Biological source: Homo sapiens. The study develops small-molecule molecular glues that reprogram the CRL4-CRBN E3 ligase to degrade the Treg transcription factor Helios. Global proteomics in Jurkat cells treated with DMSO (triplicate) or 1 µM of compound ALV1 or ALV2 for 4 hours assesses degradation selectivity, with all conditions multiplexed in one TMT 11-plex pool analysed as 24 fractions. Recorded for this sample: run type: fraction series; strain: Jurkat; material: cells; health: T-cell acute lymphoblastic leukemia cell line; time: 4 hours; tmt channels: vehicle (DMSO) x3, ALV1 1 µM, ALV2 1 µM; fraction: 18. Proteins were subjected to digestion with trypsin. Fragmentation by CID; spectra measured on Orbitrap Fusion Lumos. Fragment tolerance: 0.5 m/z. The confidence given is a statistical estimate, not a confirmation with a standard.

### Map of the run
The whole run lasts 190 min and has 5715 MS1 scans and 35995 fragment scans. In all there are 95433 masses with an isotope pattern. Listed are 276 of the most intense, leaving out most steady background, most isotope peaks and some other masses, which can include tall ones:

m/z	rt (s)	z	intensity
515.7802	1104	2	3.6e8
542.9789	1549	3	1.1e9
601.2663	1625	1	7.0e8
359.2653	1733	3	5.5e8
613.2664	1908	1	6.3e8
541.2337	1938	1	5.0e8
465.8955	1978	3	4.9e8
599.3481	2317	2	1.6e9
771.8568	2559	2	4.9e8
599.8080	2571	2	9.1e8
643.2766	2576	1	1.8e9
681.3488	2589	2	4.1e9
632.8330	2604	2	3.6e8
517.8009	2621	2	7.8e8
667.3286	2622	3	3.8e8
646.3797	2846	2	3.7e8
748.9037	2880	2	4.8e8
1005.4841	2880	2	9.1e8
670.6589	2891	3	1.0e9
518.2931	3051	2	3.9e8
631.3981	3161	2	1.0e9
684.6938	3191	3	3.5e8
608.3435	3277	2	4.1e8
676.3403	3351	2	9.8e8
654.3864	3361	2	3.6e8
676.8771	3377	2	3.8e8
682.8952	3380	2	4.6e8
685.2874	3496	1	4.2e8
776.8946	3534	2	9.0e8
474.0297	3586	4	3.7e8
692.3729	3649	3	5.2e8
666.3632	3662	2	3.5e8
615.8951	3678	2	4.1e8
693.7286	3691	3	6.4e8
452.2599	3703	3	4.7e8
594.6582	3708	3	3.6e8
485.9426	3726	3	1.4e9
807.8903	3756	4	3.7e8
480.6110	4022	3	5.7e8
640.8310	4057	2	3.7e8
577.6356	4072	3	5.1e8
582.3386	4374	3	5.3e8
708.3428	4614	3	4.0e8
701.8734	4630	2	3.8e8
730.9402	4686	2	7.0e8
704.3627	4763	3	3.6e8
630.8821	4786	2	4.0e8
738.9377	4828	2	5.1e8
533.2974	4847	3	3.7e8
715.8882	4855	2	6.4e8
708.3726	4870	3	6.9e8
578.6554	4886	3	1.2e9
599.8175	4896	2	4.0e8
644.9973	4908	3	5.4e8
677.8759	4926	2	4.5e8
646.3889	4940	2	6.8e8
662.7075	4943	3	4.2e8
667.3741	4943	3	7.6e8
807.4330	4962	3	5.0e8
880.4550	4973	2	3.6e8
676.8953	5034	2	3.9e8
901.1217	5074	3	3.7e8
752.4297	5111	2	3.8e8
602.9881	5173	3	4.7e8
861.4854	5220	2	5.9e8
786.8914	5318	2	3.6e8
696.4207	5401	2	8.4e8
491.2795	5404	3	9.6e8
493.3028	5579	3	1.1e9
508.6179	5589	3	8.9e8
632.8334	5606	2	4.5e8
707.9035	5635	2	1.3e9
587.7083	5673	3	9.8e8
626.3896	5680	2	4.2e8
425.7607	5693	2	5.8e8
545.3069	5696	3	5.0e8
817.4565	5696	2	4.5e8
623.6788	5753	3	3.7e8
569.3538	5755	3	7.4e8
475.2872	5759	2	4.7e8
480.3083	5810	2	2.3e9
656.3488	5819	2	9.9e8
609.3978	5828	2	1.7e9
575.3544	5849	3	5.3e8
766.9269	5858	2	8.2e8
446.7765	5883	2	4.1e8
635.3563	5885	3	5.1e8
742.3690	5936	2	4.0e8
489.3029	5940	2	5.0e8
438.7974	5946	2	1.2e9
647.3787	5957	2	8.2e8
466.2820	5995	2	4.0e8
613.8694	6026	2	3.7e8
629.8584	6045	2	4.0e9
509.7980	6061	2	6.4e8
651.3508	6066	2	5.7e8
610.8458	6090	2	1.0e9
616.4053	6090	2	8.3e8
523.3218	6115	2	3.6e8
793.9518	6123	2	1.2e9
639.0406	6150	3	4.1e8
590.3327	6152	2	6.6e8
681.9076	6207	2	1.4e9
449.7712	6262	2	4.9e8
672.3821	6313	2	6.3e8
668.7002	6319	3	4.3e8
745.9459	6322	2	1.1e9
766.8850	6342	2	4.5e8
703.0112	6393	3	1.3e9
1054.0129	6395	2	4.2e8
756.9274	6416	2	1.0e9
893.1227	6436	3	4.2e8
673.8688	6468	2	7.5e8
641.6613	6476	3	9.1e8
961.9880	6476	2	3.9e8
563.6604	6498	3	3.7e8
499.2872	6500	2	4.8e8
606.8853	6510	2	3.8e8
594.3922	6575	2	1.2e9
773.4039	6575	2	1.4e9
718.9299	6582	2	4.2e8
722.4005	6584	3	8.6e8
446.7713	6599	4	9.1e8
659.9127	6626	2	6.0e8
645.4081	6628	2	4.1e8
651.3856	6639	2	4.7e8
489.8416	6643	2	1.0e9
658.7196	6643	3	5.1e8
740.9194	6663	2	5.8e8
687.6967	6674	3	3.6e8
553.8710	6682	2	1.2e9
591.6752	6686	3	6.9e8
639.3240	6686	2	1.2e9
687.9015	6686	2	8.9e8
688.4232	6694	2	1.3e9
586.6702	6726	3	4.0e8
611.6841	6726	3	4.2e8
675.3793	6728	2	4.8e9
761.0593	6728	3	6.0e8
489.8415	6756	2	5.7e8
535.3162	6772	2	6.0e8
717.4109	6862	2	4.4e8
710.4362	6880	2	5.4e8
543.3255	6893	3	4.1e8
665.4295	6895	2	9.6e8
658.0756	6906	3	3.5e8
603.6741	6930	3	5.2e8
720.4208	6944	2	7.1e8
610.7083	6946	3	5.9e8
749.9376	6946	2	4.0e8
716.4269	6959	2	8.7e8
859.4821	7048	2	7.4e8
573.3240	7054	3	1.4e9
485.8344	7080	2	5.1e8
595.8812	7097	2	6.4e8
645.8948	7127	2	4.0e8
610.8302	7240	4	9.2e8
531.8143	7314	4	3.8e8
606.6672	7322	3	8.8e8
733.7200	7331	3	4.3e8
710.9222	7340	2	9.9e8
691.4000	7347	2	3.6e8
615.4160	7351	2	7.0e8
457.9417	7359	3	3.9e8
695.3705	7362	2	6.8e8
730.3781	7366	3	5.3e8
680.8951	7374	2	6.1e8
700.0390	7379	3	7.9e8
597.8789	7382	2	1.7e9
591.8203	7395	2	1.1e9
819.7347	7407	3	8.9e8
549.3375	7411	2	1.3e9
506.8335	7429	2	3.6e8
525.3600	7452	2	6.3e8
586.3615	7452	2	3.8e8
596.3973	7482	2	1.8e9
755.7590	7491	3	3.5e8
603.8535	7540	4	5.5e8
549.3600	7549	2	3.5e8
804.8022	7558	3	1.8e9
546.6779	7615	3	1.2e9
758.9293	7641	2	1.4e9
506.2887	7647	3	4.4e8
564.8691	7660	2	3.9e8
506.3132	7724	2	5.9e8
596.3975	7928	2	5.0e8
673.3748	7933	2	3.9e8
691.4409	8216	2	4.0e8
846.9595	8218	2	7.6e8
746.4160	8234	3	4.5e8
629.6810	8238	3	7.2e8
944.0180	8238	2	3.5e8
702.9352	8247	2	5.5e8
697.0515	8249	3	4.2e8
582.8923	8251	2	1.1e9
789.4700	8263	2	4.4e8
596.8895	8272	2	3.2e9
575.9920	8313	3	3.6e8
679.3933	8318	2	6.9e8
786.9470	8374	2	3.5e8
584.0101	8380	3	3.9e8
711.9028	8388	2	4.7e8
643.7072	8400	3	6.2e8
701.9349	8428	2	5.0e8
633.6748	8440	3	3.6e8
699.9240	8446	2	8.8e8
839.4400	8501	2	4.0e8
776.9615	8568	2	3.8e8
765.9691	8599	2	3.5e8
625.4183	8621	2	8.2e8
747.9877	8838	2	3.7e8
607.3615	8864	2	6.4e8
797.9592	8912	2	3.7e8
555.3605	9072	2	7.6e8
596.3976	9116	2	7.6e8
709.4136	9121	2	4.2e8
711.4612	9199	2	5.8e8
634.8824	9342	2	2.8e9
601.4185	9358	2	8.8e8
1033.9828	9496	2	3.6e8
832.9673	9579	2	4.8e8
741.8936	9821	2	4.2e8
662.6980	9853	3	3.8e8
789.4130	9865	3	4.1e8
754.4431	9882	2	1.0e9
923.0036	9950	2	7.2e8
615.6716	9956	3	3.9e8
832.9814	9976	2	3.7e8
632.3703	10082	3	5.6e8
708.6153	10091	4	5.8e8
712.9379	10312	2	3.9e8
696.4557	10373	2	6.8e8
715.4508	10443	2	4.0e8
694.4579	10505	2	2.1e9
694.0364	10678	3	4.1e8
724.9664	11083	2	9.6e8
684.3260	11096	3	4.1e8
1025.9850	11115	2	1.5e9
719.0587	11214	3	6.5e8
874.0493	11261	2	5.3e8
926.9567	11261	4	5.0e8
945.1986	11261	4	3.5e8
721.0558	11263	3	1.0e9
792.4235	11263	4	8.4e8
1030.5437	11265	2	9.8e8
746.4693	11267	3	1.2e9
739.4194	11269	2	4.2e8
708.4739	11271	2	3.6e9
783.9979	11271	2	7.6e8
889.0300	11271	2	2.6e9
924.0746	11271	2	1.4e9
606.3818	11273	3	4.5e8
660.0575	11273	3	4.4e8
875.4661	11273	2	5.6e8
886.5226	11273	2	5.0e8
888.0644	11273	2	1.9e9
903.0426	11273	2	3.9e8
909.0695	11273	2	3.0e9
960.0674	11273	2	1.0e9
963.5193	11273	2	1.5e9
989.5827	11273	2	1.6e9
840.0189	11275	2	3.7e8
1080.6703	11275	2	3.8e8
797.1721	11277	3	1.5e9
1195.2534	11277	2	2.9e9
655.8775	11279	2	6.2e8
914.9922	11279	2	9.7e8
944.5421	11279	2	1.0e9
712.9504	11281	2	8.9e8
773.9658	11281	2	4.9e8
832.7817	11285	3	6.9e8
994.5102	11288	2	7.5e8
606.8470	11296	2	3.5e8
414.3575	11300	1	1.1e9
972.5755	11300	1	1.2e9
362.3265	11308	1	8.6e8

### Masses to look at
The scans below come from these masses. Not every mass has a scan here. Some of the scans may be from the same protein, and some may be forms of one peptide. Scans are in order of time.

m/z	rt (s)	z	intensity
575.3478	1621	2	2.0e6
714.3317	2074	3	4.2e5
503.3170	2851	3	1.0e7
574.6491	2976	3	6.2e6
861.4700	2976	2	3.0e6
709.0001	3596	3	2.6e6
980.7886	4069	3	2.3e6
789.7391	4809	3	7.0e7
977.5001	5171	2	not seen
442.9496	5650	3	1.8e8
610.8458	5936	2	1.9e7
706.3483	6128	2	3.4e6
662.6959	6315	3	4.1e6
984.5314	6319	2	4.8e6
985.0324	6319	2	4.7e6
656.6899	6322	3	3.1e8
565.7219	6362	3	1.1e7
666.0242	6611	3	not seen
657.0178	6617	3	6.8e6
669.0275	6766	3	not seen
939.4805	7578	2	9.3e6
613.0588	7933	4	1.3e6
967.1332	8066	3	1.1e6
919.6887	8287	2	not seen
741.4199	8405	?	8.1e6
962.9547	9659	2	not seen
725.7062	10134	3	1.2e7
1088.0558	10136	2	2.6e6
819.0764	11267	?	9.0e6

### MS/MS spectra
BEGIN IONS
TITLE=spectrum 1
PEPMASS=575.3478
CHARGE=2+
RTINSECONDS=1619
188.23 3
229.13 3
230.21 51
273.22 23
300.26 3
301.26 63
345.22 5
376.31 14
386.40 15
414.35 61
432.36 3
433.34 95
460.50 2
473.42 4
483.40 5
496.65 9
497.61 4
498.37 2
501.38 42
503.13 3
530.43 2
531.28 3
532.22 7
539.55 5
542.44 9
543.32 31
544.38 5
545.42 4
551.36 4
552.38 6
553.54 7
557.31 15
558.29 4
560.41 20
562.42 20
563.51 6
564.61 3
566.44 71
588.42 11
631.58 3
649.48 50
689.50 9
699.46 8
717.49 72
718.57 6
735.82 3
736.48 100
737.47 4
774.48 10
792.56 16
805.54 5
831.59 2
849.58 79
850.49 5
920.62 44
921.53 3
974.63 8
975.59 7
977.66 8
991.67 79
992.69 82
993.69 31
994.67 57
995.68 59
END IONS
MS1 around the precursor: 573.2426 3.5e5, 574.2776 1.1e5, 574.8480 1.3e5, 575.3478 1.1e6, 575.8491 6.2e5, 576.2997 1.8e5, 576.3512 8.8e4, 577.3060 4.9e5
Best match: [TMT6plex]-ALSSEGK[TMT6plex]
Conf.: 0.90
Fragment matches: a1 (273.22) | b1 (301.26) | y1 (376.31) | a2 (386.40) | b2 (414.35) | y2 (433.34) | a3 (473.42) | b3-H2O (483.40) | b3 (501.38) | a4 (560.41) | y3 (562.42) | y3 isotope (563.51) | prec-H2O++ (566.44) | b4 (588.42) | y4 (649.48) | a5 (689.50) | b5-H2O (699.46) | b5 (717.49) | b5 isotope (718.57) | y5 (736.48) | y5 isotope (737.47) | b6 (774.48) | y6-H2O (831.59) | y6 (849.58) | y6 isotope (850.49)

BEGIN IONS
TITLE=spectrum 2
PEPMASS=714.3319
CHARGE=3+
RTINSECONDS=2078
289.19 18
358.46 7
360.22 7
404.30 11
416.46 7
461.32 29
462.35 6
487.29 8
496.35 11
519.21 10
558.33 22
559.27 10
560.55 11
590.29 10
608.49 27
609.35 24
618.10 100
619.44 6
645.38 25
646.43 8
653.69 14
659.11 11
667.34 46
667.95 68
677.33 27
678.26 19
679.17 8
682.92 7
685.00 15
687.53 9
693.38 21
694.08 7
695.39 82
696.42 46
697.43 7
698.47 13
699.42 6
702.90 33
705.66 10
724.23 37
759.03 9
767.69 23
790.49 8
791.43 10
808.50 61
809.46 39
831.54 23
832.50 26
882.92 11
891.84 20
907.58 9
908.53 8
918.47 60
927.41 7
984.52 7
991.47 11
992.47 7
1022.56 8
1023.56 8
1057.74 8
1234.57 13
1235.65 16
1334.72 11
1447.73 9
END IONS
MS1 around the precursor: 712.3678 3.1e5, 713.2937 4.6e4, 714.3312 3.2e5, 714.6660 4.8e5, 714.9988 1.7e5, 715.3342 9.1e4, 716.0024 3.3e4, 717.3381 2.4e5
Best match: [TMT6plex]-QEASADC[Carbamidomethyl]QDVISM[Oxidation]TANR
Conf.: 0.99
Fragment matches: y2 (289.19) | b1 (358.46) | y3 (360.22) | b6++ (416.46) | y4 (461.32) | y4 isotope (462.35) | b2 (487.29) | b7++ (496.35) | b3 (558.33) | b3 isotope (559.27) | b8++ (560.55) | y5-H2O (590.29) | y5 (608.49) | b9++ (618.10) | b4 (645.38) | b4 isotope (646.43) | b10++ (667.34) | y6-H2O (677.33) | y6 (695.39) | y6 isotope (696.42) | b5-H2O (698.47) | b11++ (724.23) | b12++ (767.69) | y7-H2O (790.49) | y7-NH3 (791.43) | y7 (808.50) | y7 isotope (809.46) | b6 (831.54) | y8 (907.58) | b7 (991.47) | b7 isotope (992.47) | y9 (1022.56) | b9 (1234.57)

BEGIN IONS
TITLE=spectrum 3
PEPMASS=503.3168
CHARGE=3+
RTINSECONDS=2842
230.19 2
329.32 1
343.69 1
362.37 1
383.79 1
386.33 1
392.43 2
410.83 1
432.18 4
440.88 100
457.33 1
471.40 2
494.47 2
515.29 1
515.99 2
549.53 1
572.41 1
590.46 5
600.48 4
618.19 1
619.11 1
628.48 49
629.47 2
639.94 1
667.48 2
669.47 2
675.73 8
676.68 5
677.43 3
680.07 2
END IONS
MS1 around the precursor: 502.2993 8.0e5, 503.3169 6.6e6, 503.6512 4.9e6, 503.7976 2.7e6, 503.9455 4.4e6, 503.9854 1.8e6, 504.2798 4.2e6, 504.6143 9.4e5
Best match: [TMT6plex]-VGLEPPPGK[TMT6plex]R
Conf.: 0.99
Fragment matches: y6++ (440.88) | a3 (471.40) | y9++ (590.46) | a4 (600.48) | b4 (628.48) | b4 isotope (629.47)

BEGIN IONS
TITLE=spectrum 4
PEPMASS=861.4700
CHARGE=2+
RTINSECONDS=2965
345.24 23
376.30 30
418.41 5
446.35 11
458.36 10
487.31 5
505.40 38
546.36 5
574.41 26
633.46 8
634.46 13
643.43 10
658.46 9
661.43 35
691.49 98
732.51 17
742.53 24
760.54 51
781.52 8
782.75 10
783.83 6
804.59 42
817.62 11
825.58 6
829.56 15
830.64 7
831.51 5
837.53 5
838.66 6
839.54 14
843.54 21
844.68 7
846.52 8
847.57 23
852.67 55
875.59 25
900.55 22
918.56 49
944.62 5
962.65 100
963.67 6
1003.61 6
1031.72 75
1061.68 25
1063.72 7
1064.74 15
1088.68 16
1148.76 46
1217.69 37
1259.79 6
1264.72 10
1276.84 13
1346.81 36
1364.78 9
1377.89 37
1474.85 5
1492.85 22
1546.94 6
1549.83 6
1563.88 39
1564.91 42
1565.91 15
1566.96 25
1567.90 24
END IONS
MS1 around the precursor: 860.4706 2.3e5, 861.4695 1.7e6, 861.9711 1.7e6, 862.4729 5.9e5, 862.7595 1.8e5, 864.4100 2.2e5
Best match: [TMT6plex]-DTQSVSAIGEEK[TMT6plex]
Conf.: 0.99
Fragment matches: b1 (345.24) | y1 (376.30) | a2 (418.41) | b2 (446.35) | y2-H2O (487.31) | y2 (505.40) | a3 (546.36) | b3 (574.41) | a4 (633.46) | y3 (634.46) | b4-H2O (643.43) | b4 (661.43) | y4 (691.49) | a5 (732.51) | b5-H2O (742.53) | b5 (760.54) | y5 (804.59) | b6-H2O (829.56) | b6 (847.57) | prec-H2O++ (852.67) | y6 (875.59) | b7-H2O (900.55) | b7 (918.56) | y7-H2O (944.62) | y7 (962.65) | y7 isotope (963.67) | a8 (1003.61) | b8 (1031.72) | y8 (1061.68) | b9 (1088.68) | y9 (1148.76) | b10 (1217.69) | y10-NH3 (1259.79) | y10 (1276.84) | b11 (1346.81) | y11 (1377.89)

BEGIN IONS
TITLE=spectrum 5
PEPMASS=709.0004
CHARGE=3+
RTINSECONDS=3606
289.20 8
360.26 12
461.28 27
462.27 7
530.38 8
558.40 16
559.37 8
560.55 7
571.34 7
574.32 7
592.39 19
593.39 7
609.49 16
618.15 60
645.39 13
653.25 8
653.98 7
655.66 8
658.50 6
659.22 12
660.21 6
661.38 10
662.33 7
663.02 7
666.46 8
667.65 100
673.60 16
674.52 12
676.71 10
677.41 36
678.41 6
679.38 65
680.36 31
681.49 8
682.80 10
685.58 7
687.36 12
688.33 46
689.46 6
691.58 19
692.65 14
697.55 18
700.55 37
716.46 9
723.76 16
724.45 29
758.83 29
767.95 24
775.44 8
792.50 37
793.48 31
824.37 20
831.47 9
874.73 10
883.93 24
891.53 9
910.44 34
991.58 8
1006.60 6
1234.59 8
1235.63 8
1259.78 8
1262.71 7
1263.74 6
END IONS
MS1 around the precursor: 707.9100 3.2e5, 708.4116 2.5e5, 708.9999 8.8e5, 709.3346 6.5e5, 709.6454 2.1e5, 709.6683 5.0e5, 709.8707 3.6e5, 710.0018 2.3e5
Relative to scan 2, this peptide measures about 15.99 Da lighter. The peaks in common include scan 2's b6, b7, b9, b9++, b10++, y2, y3 and y4. Shifted by that mass: that scan's y5 to 592.39, y6 to 679.38, y7 to 792.50, y8 to 891.53, y9 to 1006.60.
Best match: [TMT6plex]-QEASADC[Carbamidomethyl]QDVISMTANR
Conf.: 0.99
Fragment matches: y2 (289.20) | y3 (360.26) | y4 (461.28) | y4 isotope (462.27) | a3 (530.38) | b3 (558.40) | b3 isotope (559.37) | y5-H2O (574.32) | y5 (592.39) | y5 isotope (593.39) | b9++ (618.15) | b4 (645.39) | b10-H2O++ (658.50) | y6-H2O (661.38) | b10++ (667.65) | y6 (679.38) | y6 isotope (680.36) | b5 (716.46) | y7 (792.50) | b6 (831.47) | y8 (891.53) | b7 (991.58) | y9 (1006.60) | b9 (1234.59)

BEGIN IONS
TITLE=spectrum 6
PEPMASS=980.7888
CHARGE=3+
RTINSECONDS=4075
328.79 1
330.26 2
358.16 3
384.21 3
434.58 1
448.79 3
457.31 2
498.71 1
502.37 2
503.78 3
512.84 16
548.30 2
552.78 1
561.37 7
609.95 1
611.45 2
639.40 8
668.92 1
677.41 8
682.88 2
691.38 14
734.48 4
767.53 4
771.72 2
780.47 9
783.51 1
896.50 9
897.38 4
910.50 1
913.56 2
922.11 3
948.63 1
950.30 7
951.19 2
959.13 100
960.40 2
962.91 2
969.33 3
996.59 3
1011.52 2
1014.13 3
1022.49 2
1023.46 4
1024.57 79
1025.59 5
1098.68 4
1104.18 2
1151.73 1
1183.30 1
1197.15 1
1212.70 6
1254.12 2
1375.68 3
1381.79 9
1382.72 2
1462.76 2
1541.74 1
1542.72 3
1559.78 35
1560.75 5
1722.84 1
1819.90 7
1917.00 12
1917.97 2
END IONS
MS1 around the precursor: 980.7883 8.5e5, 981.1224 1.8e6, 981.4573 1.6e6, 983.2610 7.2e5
Best match: [TMT6plex]-AGGSHQEQPPYPSYNSNYWNSTAR
Conf.: 0.99
Fragment matches: b6++ (384.21) | b7++ (448.79) | b4 (502.37) | b8++ (512.84) | b9++ (561.37) | a5 (611.45) | b5 (639.40) | b11++ (691.38) | y6 (734.48) | b6 (767.53) | y13++ (780.47) | b7 (896.50) | b15++ (922.11) | y16++ (959.13) | a8 (996.59) | y8 (1011.52) | y17++ (1023.46) | b8 (1024.57) | b8 isotope (1025.59) | y9 (1098.68) | b18++ (1104.18) | y10 (1212.70) | y11 (1375.68) | b11 (1381.79) | b11 isotope (1382.72) | y12 (1462.76) | y13-NH3 (1542.72) | y13 (1559.78) | y13 isotope (1560.75) | y14 (1722.84) | y15 (1819.90) | y16 (1917.00) | y16 isotope (1917.97)

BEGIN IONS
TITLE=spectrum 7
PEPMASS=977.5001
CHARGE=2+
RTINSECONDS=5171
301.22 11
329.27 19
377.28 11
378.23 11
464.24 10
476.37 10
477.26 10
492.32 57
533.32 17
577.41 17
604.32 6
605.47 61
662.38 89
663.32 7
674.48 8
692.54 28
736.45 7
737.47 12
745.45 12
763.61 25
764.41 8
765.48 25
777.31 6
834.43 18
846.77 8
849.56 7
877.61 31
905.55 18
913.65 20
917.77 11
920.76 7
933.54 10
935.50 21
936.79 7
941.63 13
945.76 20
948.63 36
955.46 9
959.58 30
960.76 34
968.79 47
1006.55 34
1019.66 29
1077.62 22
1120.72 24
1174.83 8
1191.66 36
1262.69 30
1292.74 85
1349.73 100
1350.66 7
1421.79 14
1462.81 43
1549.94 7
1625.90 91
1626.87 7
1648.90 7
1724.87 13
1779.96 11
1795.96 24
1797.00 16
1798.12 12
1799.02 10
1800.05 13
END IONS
Best match: [TMT6plex]-VYISANAATGDEQVMR
Conf.: 0.99
Fragment matches: a1 (301.22) | b1 (329.27) | b2 (492.32) | y4 (533.32) | a3 (577.41) | b3 (605.47) | y5 (662.38) | y5 isotope (663.32) | b4-H2O (674.48) | b4 (692.54) | b5-H2O (745.45) | b5 (763.61) | y6 (777.31) | y7 (834.43) | a6 (849.56) | b6 (877.61) | a7 (920.76) | y8 (935.50) | b7 (948.63) | prec-H2O++ (968.79) | y9 (1006.55) | b8 (1019.66) | y10 (1077.62) | b9 (1120.72) | y11 (1191.66) | y12 (1262.69) | b11 (1292.74) | y13 (1349.73) | y13 isotope (1350.66) | b12 (1421.79) | y14 (1462.81) | b13 (1549.94) | y15 (1625.90) | y15 isotope (1626.87) | b14 (1648.90) | b15 (1779.96)

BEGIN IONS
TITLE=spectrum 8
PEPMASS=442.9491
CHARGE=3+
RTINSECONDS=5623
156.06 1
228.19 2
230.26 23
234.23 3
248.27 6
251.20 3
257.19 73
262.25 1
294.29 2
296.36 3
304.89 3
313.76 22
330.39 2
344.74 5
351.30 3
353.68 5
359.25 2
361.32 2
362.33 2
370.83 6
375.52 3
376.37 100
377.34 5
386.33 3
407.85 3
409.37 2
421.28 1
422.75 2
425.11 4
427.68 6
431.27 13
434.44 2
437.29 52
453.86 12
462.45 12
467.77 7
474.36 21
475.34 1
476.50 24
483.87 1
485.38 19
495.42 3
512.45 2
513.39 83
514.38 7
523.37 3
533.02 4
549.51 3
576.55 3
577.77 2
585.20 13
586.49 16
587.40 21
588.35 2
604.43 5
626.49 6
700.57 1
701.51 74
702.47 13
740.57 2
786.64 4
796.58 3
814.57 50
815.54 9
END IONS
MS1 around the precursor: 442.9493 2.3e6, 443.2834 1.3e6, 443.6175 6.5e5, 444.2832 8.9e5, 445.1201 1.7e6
Best match: [TMT6plex]-MLLNLHK[TMT6plex]
Conf.: 0.99
Fragment matches: y2++ (257.19) | y3++ (313.76) | b4++ (351.30) | b1 (361.32) | y4++ (370.83) | y1 (376.37) | y1 isotope (377.34) | b5++ (407.85) | prec-H2O+++ (437.29) | b2 (474.36) | b2 isotope (475.34) | b6++ (476.50) | y2-H2O (495.42) | y2 (513.39) | y2 isotope (514.38) | b3 (587.40) | b3 isotope (588.35) | y3 (626.49) | b4 (701.51) | b4 isotope (702.47) | b5-H2O (796.58) | b5 (814.57) | b5 isotope (815.54)

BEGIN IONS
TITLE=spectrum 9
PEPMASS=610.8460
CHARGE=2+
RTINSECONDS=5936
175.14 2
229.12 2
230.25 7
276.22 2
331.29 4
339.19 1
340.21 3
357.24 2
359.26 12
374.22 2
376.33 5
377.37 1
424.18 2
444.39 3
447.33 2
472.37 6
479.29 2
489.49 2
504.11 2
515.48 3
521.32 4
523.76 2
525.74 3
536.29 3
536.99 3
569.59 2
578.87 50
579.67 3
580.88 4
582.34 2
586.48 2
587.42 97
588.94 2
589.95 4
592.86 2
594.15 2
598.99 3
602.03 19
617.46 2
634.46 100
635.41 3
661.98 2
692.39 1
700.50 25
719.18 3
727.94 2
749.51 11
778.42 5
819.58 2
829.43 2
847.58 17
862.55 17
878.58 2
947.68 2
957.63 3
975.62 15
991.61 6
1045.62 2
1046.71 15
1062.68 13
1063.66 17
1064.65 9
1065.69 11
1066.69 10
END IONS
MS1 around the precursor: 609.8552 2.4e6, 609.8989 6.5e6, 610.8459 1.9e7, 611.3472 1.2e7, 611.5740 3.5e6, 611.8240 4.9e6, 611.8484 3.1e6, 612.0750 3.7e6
Best match: [TMT6plex]-EIDLFQAR
Conf.: 0.99
Fragment matches: a1 (331.29) | b1 (359.26) | a2 (444.39) | b2 (472.37) | y4 (521.32) | b3 (587.42) | prec-H2O++ (602.03) | y5-NH3 (617.46) | y5 (634.46) | y5 isotope (635.41) | b4 (700.50) | y6 (749.51) | a5 (819.58) | b5 (847.58) | y7 (862.55) | b6-H2O (957.63) | b6 (975.62) | b7 (1046.71)

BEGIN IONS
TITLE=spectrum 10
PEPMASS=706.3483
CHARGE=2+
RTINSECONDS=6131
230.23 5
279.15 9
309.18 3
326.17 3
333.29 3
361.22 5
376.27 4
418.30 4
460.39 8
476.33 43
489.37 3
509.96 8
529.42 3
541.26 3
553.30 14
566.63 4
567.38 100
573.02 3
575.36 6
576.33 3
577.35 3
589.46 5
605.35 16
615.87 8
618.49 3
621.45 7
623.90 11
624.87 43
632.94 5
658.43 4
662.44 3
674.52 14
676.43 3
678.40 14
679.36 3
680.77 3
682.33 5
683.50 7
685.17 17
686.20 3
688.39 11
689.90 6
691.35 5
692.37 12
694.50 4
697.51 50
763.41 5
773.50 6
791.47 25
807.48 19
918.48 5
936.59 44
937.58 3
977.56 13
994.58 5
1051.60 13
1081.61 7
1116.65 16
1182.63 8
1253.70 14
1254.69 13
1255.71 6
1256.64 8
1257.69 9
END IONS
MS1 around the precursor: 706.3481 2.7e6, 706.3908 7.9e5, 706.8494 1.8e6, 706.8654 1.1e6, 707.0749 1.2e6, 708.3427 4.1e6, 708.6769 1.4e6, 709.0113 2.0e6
Best match: [TMT6plex]-MDESVWRPY
Conf.: 0.99
Fragment matches: y2 (279.15) | a1 (333.29) | b1 (361.22) | y3-NH3 (418.30) | b2 (476.33) | b7++ (567.38) | b3 (605.35) | b8++ (615.87) | y4 (621.45) | b4-H2O (674.52) | b4 (692.37) | prec-H2O++ (697.51) | b5-H2O (773.50) | b5 (791.47) | y6 (807.48) | y7-H2O (918.48) | y7 (936.59) | y7 isotope (937.58) | b6 (977.56) | y8 (1051.60) | b7-NH3 (1116.65)

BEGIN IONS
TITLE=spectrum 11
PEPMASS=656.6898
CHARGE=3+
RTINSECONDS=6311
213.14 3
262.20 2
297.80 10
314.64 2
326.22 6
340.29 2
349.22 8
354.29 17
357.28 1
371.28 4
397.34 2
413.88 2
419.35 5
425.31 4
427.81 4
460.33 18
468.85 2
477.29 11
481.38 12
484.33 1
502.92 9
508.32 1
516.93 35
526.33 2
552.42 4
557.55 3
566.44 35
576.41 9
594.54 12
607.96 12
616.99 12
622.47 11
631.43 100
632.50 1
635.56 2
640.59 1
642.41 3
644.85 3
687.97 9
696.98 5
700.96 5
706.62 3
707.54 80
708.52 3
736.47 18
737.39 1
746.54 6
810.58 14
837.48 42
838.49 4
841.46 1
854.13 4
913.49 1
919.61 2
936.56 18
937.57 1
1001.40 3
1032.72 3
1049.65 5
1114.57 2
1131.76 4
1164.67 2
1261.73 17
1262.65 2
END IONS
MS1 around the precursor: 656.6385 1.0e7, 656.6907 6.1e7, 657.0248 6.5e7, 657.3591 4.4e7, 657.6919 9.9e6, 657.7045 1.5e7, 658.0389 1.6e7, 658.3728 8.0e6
Best match: [TMT6plex]-NHLLPDIVTC[Carbamidomethyl]VQSSR
Conf.: 0.99
Fragment matches: y2 (262.20) | b3++ (297.80) | y3 (349.22) | b4++ (354.29) | y7++ (419.35) | y4 (477.29) | b2 (481.38) | b7++ (516.93) | b8-H2O++ (557.55) | a3 or b8++ (566.44) | y5 (576.41) | b3 (594.54) | b9-H2O++ (607.96) | b9++ (616.99) | y11-H2O++ (622.47) | y11++ (631.43) | y12++ or b10-H2O++ (687.97) | b10++ (696.98) | b4 (707.54) | b4 isotope (708.52) | y6 (736.47) | y6 isotope (737.39) | b11++ (746.54) | b12++ (810.58) | y7 (837.48) | y7 isotope (838.49) | b13++ (854.13) | b6 (919.61) | y8 (936.56) | y8 isotope (937.57) | b7 (1032.72) | y9 (1049.65) | b8 (1131.76) | y10 (1164.67) | y11 (1261.73) | y11 isotope (1262.65)

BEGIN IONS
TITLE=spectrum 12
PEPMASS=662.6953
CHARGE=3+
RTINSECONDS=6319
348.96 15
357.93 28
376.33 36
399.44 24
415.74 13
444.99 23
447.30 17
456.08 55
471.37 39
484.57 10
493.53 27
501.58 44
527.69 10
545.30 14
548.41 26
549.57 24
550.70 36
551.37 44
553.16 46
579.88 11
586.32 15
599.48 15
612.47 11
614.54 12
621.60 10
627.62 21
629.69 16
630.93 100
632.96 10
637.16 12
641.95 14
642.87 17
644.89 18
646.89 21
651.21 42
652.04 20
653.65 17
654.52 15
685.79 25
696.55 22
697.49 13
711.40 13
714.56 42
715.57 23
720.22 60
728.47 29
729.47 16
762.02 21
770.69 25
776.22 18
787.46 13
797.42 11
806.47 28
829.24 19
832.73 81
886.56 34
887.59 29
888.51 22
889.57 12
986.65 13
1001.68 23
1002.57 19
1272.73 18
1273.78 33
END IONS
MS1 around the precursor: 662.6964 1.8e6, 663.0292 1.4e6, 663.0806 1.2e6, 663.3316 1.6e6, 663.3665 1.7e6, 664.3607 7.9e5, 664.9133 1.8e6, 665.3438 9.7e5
Best match: [TMT6plex]-GDINVC[Carbamidomethyl]IVGDPS[Dehydrated]TAK[TMT6plex]
Conf.: 0.80
Could also be: [TMT6plex]-GDINVC[Carbamidomethyl]IVGDPST[Dehydrated]AK[TMT6plex], probability 0.10
Localization is not certain.
Fragment matches under the best match: y5++ (357.93) | y1 (376.33) | y2 (447.30) | y8++ (493.53) | b7++ (501.58) | y3 (548.41) | b8++ (550.70) | b10++ (637.16) | y5 (714.56) | y5 isotope (715.57) | b12++ (720.22) | b5 (728.47) | b5 isotope (729.47) | b13++ (770.69) | y7 (886.56) | b7 (1001.68) | b10 (1272.73)

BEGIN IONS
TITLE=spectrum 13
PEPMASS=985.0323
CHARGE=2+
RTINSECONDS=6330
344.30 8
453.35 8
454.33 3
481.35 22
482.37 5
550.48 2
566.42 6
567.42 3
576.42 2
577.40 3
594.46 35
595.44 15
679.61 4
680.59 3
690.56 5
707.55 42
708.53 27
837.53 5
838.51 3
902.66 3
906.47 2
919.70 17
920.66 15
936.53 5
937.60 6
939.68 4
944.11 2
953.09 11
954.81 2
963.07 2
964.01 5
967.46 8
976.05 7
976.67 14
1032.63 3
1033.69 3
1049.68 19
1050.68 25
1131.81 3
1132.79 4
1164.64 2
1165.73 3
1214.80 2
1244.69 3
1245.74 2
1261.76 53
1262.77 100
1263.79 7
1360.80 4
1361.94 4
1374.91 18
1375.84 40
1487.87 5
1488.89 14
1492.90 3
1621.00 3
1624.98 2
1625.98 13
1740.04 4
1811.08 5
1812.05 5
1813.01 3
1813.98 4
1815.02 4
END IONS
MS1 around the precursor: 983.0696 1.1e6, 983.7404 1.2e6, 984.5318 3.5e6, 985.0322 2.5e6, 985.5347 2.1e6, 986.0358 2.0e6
Best match: [TMT6plex]-NHLLPDIVTC[Carbamidomethyl]VQSSR picked at isotope +1
Conf.: 0.99
Fragment matches: b1 (344.30) | a2 (453.35) | b2 (481.35) | b2 isotope (482.37) | b3-NH3 (577.40) | b3 (594.46) | b3 isotope (595.44) | a4 (679.61) | b4-NH3 (690.56) | b4 (707.55) | y7 (837.53) | y7 isotope (838.51) | b6-NH3 (902.66) | b6 (919.70) | y8 (936.53) | y9 (1049.68) | b8 (1131.81) | y10 (1164.64) | b9-H2O (1214.80) | y11-NH3 (1244.69) | y11-NH3 isotope (1245.74) | y11 (1261.76) | y12 (1374.91) | b10-NH3 (1375.84) | y13 (1487.87) | y14 (1624.98)

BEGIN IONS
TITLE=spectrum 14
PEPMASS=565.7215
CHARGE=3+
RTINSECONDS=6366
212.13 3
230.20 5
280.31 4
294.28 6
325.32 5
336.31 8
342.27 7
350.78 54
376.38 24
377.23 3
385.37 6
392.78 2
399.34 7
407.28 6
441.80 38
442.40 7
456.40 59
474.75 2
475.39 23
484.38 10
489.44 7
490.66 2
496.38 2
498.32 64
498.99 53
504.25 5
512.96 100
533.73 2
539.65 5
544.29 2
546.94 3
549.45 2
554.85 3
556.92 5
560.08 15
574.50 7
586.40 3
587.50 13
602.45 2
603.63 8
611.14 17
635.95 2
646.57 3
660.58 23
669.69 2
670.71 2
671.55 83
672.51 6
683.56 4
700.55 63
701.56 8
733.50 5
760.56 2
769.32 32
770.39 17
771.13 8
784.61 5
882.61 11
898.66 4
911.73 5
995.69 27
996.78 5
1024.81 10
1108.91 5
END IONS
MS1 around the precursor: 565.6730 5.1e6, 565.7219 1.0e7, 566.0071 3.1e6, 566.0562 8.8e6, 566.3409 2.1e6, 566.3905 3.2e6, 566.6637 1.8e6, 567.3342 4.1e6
Best match: [TMT6plex]-K[TMT6plex]IPNLPVVK[TMT6plex]
Conf.: 0.40
Could also be: [TMT6plex]-K[TMT6plex]PINLPVVK[TMT6plex], probability 0.35
These differ by one swap of neighbours.
Fragment matches under the best match: b1++ (294.28) | y4++ (336.31) | b2++ (350.78) | y1 (376.38) | y1 isotope (377.23) | b3++ (399.34) | b4++ (456.40) | y2 (475.39) | y7++ (498.32) | b5++ (512.96) | y8++ (554.85) | prec-H2O+++ (560.08) | y3 (574.50) | b1 (587.50) | b7++ (611.14) | b8++ (660.58) | y4 (671.55) | b2-NH3 (683.56) | b2 (700.55) | b2 isotope (701.56) | y5 (784.61) | y6 (898.66) | b4 (911.73) | y7 (995.69) | y7 isotope (996.78) | b5 (1024.81) | y8 (1108.91)

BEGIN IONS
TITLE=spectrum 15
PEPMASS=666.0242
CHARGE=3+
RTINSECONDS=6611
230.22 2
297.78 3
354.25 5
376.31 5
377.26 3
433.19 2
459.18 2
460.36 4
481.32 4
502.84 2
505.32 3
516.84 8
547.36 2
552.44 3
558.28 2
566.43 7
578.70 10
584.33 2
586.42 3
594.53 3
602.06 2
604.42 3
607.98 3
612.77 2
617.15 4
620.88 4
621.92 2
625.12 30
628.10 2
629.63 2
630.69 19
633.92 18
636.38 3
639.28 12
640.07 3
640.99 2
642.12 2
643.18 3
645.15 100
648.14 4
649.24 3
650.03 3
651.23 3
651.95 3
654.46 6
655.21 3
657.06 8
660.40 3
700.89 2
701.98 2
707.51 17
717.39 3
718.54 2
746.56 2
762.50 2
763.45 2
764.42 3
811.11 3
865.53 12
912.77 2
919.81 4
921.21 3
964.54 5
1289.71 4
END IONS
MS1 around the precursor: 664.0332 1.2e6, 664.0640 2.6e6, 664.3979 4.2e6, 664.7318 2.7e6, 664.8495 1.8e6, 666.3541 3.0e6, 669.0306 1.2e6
Best match: [TMT6plex]-NHLLPDIVTC[Carbamidomethyl]VQS[Formyl]SR
Conf.: 0.45
Could also be: [TMT6plex]-NHLLPDIVTC[Carbamidomethyl]VQSS[Formyl]R, probability 0.45
Localization is not certain.
Fragment matches under the best match: b3++ (297.78) | y7++ (433.19) | b6++ (460.36) | b2 (481.32) | y4 (505.32) | b7++ (516.84) | y5-H2O (586.42) | b3 (594.53) | y5 (604.42) | b9++ (617.15) | y11++ (645.15) | y12++ (701.98) | b4 (707.51) | b11++ (746.56) | y6 (764.42) | y7 (865.53) | y8 (964.54) | y11 (1289.71)

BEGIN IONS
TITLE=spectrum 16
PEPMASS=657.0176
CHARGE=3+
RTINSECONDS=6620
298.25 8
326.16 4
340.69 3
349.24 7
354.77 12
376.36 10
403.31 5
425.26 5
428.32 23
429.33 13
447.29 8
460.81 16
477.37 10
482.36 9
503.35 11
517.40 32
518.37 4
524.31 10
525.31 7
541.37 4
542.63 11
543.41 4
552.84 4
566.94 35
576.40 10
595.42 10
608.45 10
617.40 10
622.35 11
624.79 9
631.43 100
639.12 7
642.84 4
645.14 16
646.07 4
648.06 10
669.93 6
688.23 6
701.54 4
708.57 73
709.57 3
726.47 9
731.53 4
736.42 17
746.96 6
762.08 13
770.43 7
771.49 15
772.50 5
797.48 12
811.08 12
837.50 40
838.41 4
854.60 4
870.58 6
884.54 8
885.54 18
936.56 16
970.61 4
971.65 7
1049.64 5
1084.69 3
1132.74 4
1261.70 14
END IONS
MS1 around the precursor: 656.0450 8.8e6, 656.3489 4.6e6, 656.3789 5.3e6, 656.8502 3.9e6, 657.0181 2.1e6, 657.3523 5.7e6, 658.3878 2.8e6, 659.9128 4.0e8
Compared with scan 11, this peptide measures about 0.98 Da heavier. The peaks in common include that scan's y4, y5, y6, y7, y8, y9, y11 and y11++.
Best match: [TMT6plex]-N[Deamidated]HLLPDIVTC[Carbamidomethyl]VQSSR
Conf.: 0.95
Fragment matches: b3++ (298.25) | y3 (349.24) | b4++ (354.77) | b5++ (403.31) | b6++ (460.81) | y4 (477.37) | b2 (482.36) | b7++ (517.40) | y14+++ (542.63) | b8++ (566.94) | y5 (576.40) | b3 (595.42) | b9-H2O++ (608.45) | b9++ (617.40) | y11-H2O++ (622.35) | y11++ (631.43) | b4 (708.57) | b4 isotope (709.57) | y6 (736.42) | b11++ (746.96) | b12++ (811.08) | y7 (837.50) | y7 isotope (838.41) | b13++ (854.60) | y8 (936.56) | y9 (1049.64) | b8 (1132.74) | y11 (1261.70)

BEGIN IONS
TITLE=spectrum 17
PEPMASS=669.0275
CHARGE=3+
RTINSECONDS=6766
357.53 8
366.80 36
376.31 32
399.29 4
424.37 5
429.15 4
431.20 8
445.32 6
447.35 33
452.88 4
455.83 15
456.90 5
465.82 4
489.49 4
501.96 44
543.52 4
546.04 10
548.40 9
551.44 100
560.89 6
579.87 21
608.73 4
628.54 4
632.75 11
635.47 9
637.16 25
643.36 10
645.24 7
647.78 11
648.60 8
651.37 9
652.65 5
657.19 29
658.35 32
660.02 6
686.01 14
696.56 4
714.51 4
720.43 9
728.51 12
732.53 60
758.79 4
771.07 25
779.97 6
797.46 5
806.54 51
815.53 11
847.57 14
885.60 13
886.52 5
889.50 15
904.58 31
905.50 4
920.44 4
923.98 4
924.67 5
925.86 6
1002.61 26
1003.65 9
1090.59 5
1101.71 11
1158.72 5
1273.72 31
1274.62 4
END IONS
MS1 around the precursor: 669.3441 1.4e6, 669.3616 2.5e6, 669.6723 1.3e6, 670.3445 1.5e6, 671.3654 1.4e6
Best match: [TMT6plex]-GDIN[Deamidated]VC[Carbamidomethyl]IVGDPSTAK[TMT6plex]
Conf.: 0.90
Fragment matches: y5++ (366.80) | y1 (376.31) | y6++ (424.37) | y2 (447.35) | y7++ (452.88) | b7++ (501.96) | y3 (548.40) | b8++ (551.44) | b9++ (579.87) | b10-H2O++ (628.54) | y4 (635.47) | b11++ (686.01) | y5-H2O (714.51) | b12-H2O++ (720.43) | y5 (732.53) | b13-H2O++ (771.07) | b13++ (779.97) | b14-H2O++ (806.54) | b14++ (815.53) | y6 (847.57) | b6 (889.50) | y7 (904.58) | y7 isotope (905.50) | b7 (1002.61) | b8 (1101.71) | b9 (1158.72) | b10 (1273.72) | b10 isotope (1274.62)

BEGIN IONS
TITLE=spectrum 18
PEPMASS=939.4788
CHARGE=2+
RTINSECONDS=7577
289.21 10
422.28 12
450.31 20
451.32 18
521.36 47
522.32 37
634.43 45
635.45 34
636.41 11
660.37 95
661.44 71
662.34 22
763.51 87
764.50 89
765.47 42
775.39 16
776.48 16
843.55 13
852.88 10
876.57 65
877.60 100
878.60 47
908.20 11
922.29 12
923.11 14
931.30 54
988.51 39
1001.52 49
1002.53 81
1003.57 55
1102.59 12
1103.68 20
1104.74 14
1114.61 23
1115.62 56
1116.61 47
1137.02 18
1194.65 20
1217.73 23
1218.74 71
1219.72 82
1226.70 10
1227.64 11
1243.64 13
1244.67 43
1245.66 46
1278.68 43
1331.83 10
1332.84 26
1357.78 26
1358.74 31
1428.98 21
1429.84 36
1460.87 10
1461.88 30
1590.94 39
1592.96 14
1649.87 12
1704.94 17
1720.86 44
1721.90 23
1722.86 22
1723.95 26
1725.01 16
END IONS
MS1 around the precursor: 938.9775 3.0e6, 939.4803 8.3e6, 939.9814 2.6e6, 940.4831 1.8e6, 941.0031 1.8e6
Best match: [TMT6plex]-GYAIELPEDIEENR picked at isotope +1
Conf.: 0.98
Fragment matches: y2 (289.21) | a2 (422.28) | b2 (450.31) | b3 (521.36) | b4 (634.43) | y5 (660.37) | b5 (763.51) | y6 (775.39) | b6 (876.57) | y8 (1001.52) | b8 (1102.59) | y9 (1114.61) | b9 (1217.73) | y10-NH3 (1226.70) | y10 (1243.64) | y13 (1590.94)

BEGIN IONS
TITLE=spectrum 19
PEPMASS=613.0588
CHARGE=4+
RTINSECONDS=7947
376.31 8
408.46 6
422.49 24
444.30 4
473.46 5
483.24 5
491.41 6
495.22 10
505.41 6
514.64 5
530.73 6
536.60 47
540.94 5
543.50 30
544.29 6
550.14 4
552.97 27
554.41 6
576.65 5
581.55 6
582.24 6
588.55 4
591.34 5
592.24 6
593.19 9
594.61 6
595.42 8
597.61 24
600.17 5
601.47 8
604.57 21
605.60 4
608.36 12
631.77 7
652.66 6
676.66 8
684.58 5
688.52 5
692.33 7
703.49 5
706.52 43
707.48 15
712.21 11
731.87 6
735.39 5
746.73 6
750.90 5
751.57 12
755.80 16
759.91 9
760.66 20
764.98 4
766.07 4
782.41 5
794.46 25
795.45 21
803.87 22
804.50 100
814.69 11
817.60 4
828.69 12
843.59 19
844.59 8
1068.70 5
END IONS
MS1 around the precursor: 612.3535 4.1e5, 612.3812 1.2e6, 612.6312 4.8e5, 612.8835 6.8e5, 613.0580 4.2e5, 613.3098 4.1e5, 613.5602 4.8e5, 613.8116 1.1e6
Best match: [TMT6plex]-LTVYHPSAYLSGHWLC[Carbamidomethyl]C[Carbamidomethyl]R
Conf.: 0.99
Fragment matches: b5++ (422.49) | b2 (444.30) | y3 (495.22) | y13+++ (536.60) | b3 (543.50) | b13+++ (552.97) | y4-NH3 (591.34) | y4 (608.36) | y10++ (676.66) | b4 (706.52) | b4 isotope (707.48) | y11++ (712.21) | y12++ (755.80) | b12++ (759.91) | y5 (794.46) | y13++ (803.87) | b13++ (828.69) | b5 (843.59) | b5 isotope (844.59)

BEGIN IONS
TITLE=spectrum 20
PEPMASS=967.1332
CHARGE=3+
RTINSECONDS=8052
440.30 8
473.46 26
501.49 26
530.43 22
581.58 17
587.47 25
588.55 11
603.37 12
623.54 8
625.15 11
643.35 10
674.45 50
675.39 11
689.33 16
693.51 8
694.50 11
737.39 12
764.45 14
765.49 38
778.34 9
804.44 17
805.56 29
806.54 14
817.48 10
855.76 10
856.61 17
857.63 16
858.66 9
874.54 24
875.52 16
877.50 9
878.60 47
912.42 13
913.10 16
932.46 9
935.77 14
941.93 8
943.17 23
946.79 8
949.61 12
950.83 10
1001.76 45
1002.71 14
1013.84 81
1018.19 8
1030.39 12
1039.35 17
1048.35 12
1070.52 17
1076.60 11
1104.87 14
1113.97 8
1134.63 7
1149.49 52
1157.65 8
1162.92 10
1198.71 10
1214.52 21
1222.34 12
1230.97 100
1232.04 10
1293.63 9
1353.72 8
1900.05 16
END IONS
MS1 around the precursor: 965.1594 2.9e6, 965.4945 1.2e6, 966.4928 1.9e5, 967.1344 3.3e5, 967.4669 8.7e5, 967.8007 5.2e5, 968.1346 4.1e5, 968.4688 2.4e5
Best match: VNLIYGTISDGC[Carbamidomethyl]TEQSC[Carbamidomethyl]PVMSGGPK[TMT6plex]
Conf.: 0.99
Fragment matches: b4 (440.30) | y2 (473.46) | y8++ (501.49) | y3 (530.43) | y9++ (581.58) | y4 (587.47) | y4 isotope (588.55) | b5 (603.37) | y10++ (625.15) | b6-NH3 (643.35) | y5 (674.45) | y5 isotope (675.39) | y6 (805.56) | y6 isotope (806.54) | b15-H2O++ (817.48) | b8-H2O (856.61) | b8 (874.54) | b8 isotope (875.52) | y15++ (912.42) | y8 (1001.76) | y8 isotope (1002.71) | y17++ (1013.84) | b19++ (1048.35) | b10 (1076.60) | b20++ (1113.97) | y20++ (1149.49) | b23++ (1214.52) | y21++ (1230.97) | b12 (1293.63)

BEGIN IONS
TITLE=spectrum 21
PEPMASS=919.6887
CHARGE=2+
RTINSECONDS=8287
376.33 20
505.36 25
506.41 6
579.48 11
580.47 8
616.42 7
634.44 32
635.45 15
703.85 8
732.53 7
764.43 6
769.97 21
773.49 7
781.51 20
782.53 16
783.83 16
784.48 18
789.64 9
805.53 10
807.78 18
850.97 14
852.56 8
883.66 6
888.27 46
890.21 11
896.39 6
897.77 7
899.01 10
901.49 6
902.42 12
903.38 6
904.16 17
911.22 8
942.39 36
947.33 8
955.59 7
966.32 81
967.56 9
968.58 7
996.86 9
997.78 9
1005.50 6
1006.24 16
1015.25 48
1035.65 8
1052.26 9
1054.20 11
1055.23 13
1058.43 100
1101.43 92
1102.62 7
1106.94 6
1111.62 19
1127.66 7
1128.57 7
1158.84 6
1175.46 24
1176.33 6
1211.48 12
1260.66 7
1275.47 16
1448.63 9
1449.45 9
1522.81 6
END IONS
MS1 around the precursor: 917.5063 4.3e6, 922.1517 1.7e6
Best match: no peptide assigned

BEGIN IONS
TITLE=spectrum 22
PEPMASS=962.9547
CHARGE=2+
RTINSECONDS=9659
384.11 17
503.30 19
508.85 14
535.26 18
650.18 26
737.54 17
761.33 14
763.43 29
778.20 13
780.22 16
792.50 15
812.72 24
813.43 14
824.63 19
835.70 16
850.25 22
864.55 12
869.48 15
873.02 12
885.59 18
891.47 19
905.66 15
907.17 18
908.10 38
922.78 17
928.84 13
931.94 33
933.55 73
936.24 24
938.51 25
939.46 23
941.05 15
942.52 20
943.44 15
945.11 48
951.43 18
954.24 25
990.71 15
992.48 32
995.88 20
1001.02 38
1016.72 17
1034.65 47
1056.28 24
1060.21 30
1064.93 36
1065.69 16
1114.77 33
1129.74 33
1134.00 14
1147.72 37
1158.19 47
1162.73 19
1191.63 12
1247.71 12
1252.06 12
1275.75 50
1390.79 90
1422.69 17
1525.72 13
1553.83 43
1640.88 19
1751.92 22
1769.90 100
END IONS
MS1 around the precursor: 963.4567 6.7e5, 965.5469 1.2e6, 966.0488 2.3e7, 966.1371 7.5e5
Best match: [TMT6plex]-SWMEGLTLQDYSEH
Conf.: 0.99
Fragment matches: b2 (503.30) | y4 (535.26) | y5 (650.18) | y6-NH3 (761.33) | b4 (763.43) | a5 (792.50) | y7 (891.47) | b6 (933.55) | prec-H2O++ (954.24) | y8 (992.48) | b7 (1034.65) | b8-H2O (1129.74) | b8 (1147.72) | y10 (1162.73) | a9 (1247.71) | b9 (1275.75) | b10 (1390.79) | y12 (1422.69) | b11 (1553.83) | b12 (1640.88) | b13-H2O (1751.92) | b13 (1769.90)

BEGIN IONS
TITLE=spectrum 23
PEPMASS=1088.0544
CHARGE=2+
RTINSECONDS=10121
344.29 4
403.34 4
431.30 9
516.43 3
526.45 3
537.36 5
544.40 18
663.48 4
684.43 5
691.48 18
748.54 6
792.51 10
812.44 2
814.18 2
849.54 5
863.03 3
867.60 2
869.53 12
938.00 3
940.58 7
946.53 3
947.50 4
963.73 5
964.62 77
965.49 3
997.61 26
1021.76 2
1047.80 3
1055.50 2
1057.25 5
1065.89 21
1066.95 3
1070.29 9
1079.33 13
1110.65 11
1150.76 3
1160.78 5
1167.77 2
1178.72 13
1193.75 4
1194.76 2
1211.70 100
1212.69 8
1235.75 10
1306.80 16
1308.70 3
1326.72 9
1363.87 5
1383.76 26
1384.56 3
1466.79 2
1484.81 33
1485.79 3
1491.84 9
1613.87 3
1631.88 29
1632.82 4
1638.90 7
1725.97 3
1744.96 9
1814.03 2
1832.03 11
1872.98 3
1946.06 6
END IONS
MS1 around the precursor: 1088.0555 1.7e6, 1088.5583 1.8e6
Best match: [TMT6plex]-NSLFTGDTLGAGQFSFQR
Conf.: 0.99
Fragment matches: b1 (344.29) | a2 (403.34) | b2 (431.30) | a3 (516.43) | b3-H2O (526.45) | y4 (537.36) | b3 (544.40) | a4 (663.48) | y5 (684.43) | b4 (691.48) | b5 (792.51) | y6 (812.44) | b6 (849.54) | y7 (869.53) | y8 (940.58) | b7-H2O (946.53) | b7-NH3 (947.50) | b7 (964.62) | b7 isotope (965.49) | y9 (997.61) | prec-H2O++ (1079.33) | y10 (1110.65) | a9 (1150.76) | b9-H2O (1160.78) | b9 (1178.72) | y11-H2O (1193.75) | y11 (1211.70) | y11 isotope (1212.69) | b10 (1235.75) | b11 (1306.80) | y12-H2O (1308.70) | y12 (1326.72) | b12 (1363.87) | y13 (1383.76) | y14-H2O (1466.79) | y14 (1484.81) | y14 isotope (1485.79) | b13 (1491.84) | y15-H2O (1613.87) | y15 (1631.88) | y15 isotope (1632.82) | b14 (1638.90) | b15 (1725.97) | y16 (1744.96) | y17-H2O (1814.03) | y17 (1832.03) | b16 (1872.98)

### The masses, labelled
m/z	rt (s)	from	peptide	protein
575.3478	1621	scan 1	[TMT6plex]-ALSSEGK[TMT6plex]	-
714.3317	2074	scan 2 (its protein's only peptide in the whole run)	[TMT6plex]-QEASADC[Carbamidomethyl]QDVISM[Oxidation]TANR	HACE1 (rests on one peptide)
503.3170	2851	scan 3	[TMT6plex]-VGLEPPPGK[TMT6plex]R	NTPCR
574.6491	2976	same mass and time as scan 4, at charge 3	[TMT6plex]-DTQSVSAIGEEK[TMT6plex]	RBM28
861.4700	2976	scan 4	[TMT6plex]-DTQSVSAIGEEK[TMT6plex]	RBM28
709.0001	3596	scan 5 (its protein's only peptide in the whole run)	[TMT6plex]-QEASADC[Carbamidomethyl]QDVISMTANR	HACE1 (rests on one peptide)
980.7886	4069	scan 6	[TMT6plex]-AGGSHQEQPPYPSYNSNYWNSTAR	BAG4
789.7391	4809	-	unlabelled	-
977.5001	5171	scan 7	[TMT6plex]-VYISANAATGDEQVMR	TAB2
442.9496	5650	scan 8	[TMT6plex]-MLLNLHK[TMT6plex]	PSMD14
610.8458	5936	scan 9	[TMT6plex]-EIDLFQAR	TAB2
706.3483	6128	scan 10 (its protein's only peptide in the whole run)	[TMT6plex]-MDESVWRPY	RUNX2 (rests on one peptide)
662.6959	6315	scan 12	[TMT6plex]-GDINVC[Carbamidomethyl]IVGDPS[Dehydrated]TAK[TMT6plex] (site uncertain)	MCM6
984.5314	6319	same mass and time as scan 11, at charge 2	[TMT6plex]-NHLLPDIVTC[Carbamidomethyl]VQSSR	NTPCR
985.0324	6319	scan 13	[TMT6plex]-NHLLPDIVTC[Carbamidomethyl]VQSSR picked at isotope +1	NTPCR
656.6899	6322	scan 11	[TMT6plex]-NHLLPDIVTC[Carbamidomethyl]VQSSR	NTPCR
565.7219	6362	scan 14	[TMT6plex]-K[TMT6plex]IPNLPVVK[TMT6plex] (only a guess)	-
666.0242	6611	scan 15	[TMT6plex]-NHLLPDIVTC[Carbamidomethyl]VQS[Formyl]SR (site uncertain)	NTPCR
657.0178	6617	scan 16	[TMT6plex]-N[Deamidated]HLLPDIVTC[Carbamidomethyl]VQSSR	NTPCR
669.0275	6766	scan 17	[TMT6plex]-GDIN[Deamidated]VC[Carbamidomethyl]IVGDPSTAK[TMT6plex]	MCM6
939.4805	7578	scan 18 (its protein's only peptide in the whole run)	[TMT6plex]-GYAIELPEDIEENR picked at isotope +1	TDRKH (rests on one peptide)
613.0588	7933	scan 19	[TMT6plex]-LTVYHPSAYLSGHWLC[Carbamidomethyl]C[Carbamidomethyl]R	RASA3
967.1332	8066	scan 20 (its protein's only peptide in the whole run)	VNLIYGTISDGC[Carbamidomethyl]TEQSC[Carbamidomethyl]PVMSGGPK[TMT6plex]	MOB3A (rests on one peptide)
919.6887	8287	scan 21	unlabelled	-
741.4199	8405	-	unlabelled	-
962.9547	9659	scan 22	[TMT6plex]-SWMEGLTLQDYSEH	PSMD14
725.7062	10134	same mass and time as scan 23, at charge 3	[TMT6plex]-NSLFTGDTLGAGQFSFQR	SCFD1
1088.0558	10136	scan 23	[TMT6plex]-NSLFTGDTLGAGQFSFQR	SCFD1
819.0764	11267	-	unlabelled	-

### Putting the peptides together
- Scans 3, 11, 13, 15 and 16: 2 peptides of Cancer-related nucleoside-triphosphatase (NTPCR, Q9BSD7). These scans cover residues 65-74 and 175-189 of its 190 residues.
- Scans 7 and 9: 2 peptides of TGF-beta-activated kinase 1 and MAP3K7-binding protein 2 (TAB2, Q9NYJ8). These scans cover residues 387-402 and 612-619 of its 693 residues.
- Scans 8 and 22: 2 peptides of 26S proteasome non-ATPase regulatory subunit 14 (PSMD14, O00487). These scans cover residues 216-222 and 224-237 of its 310 residues.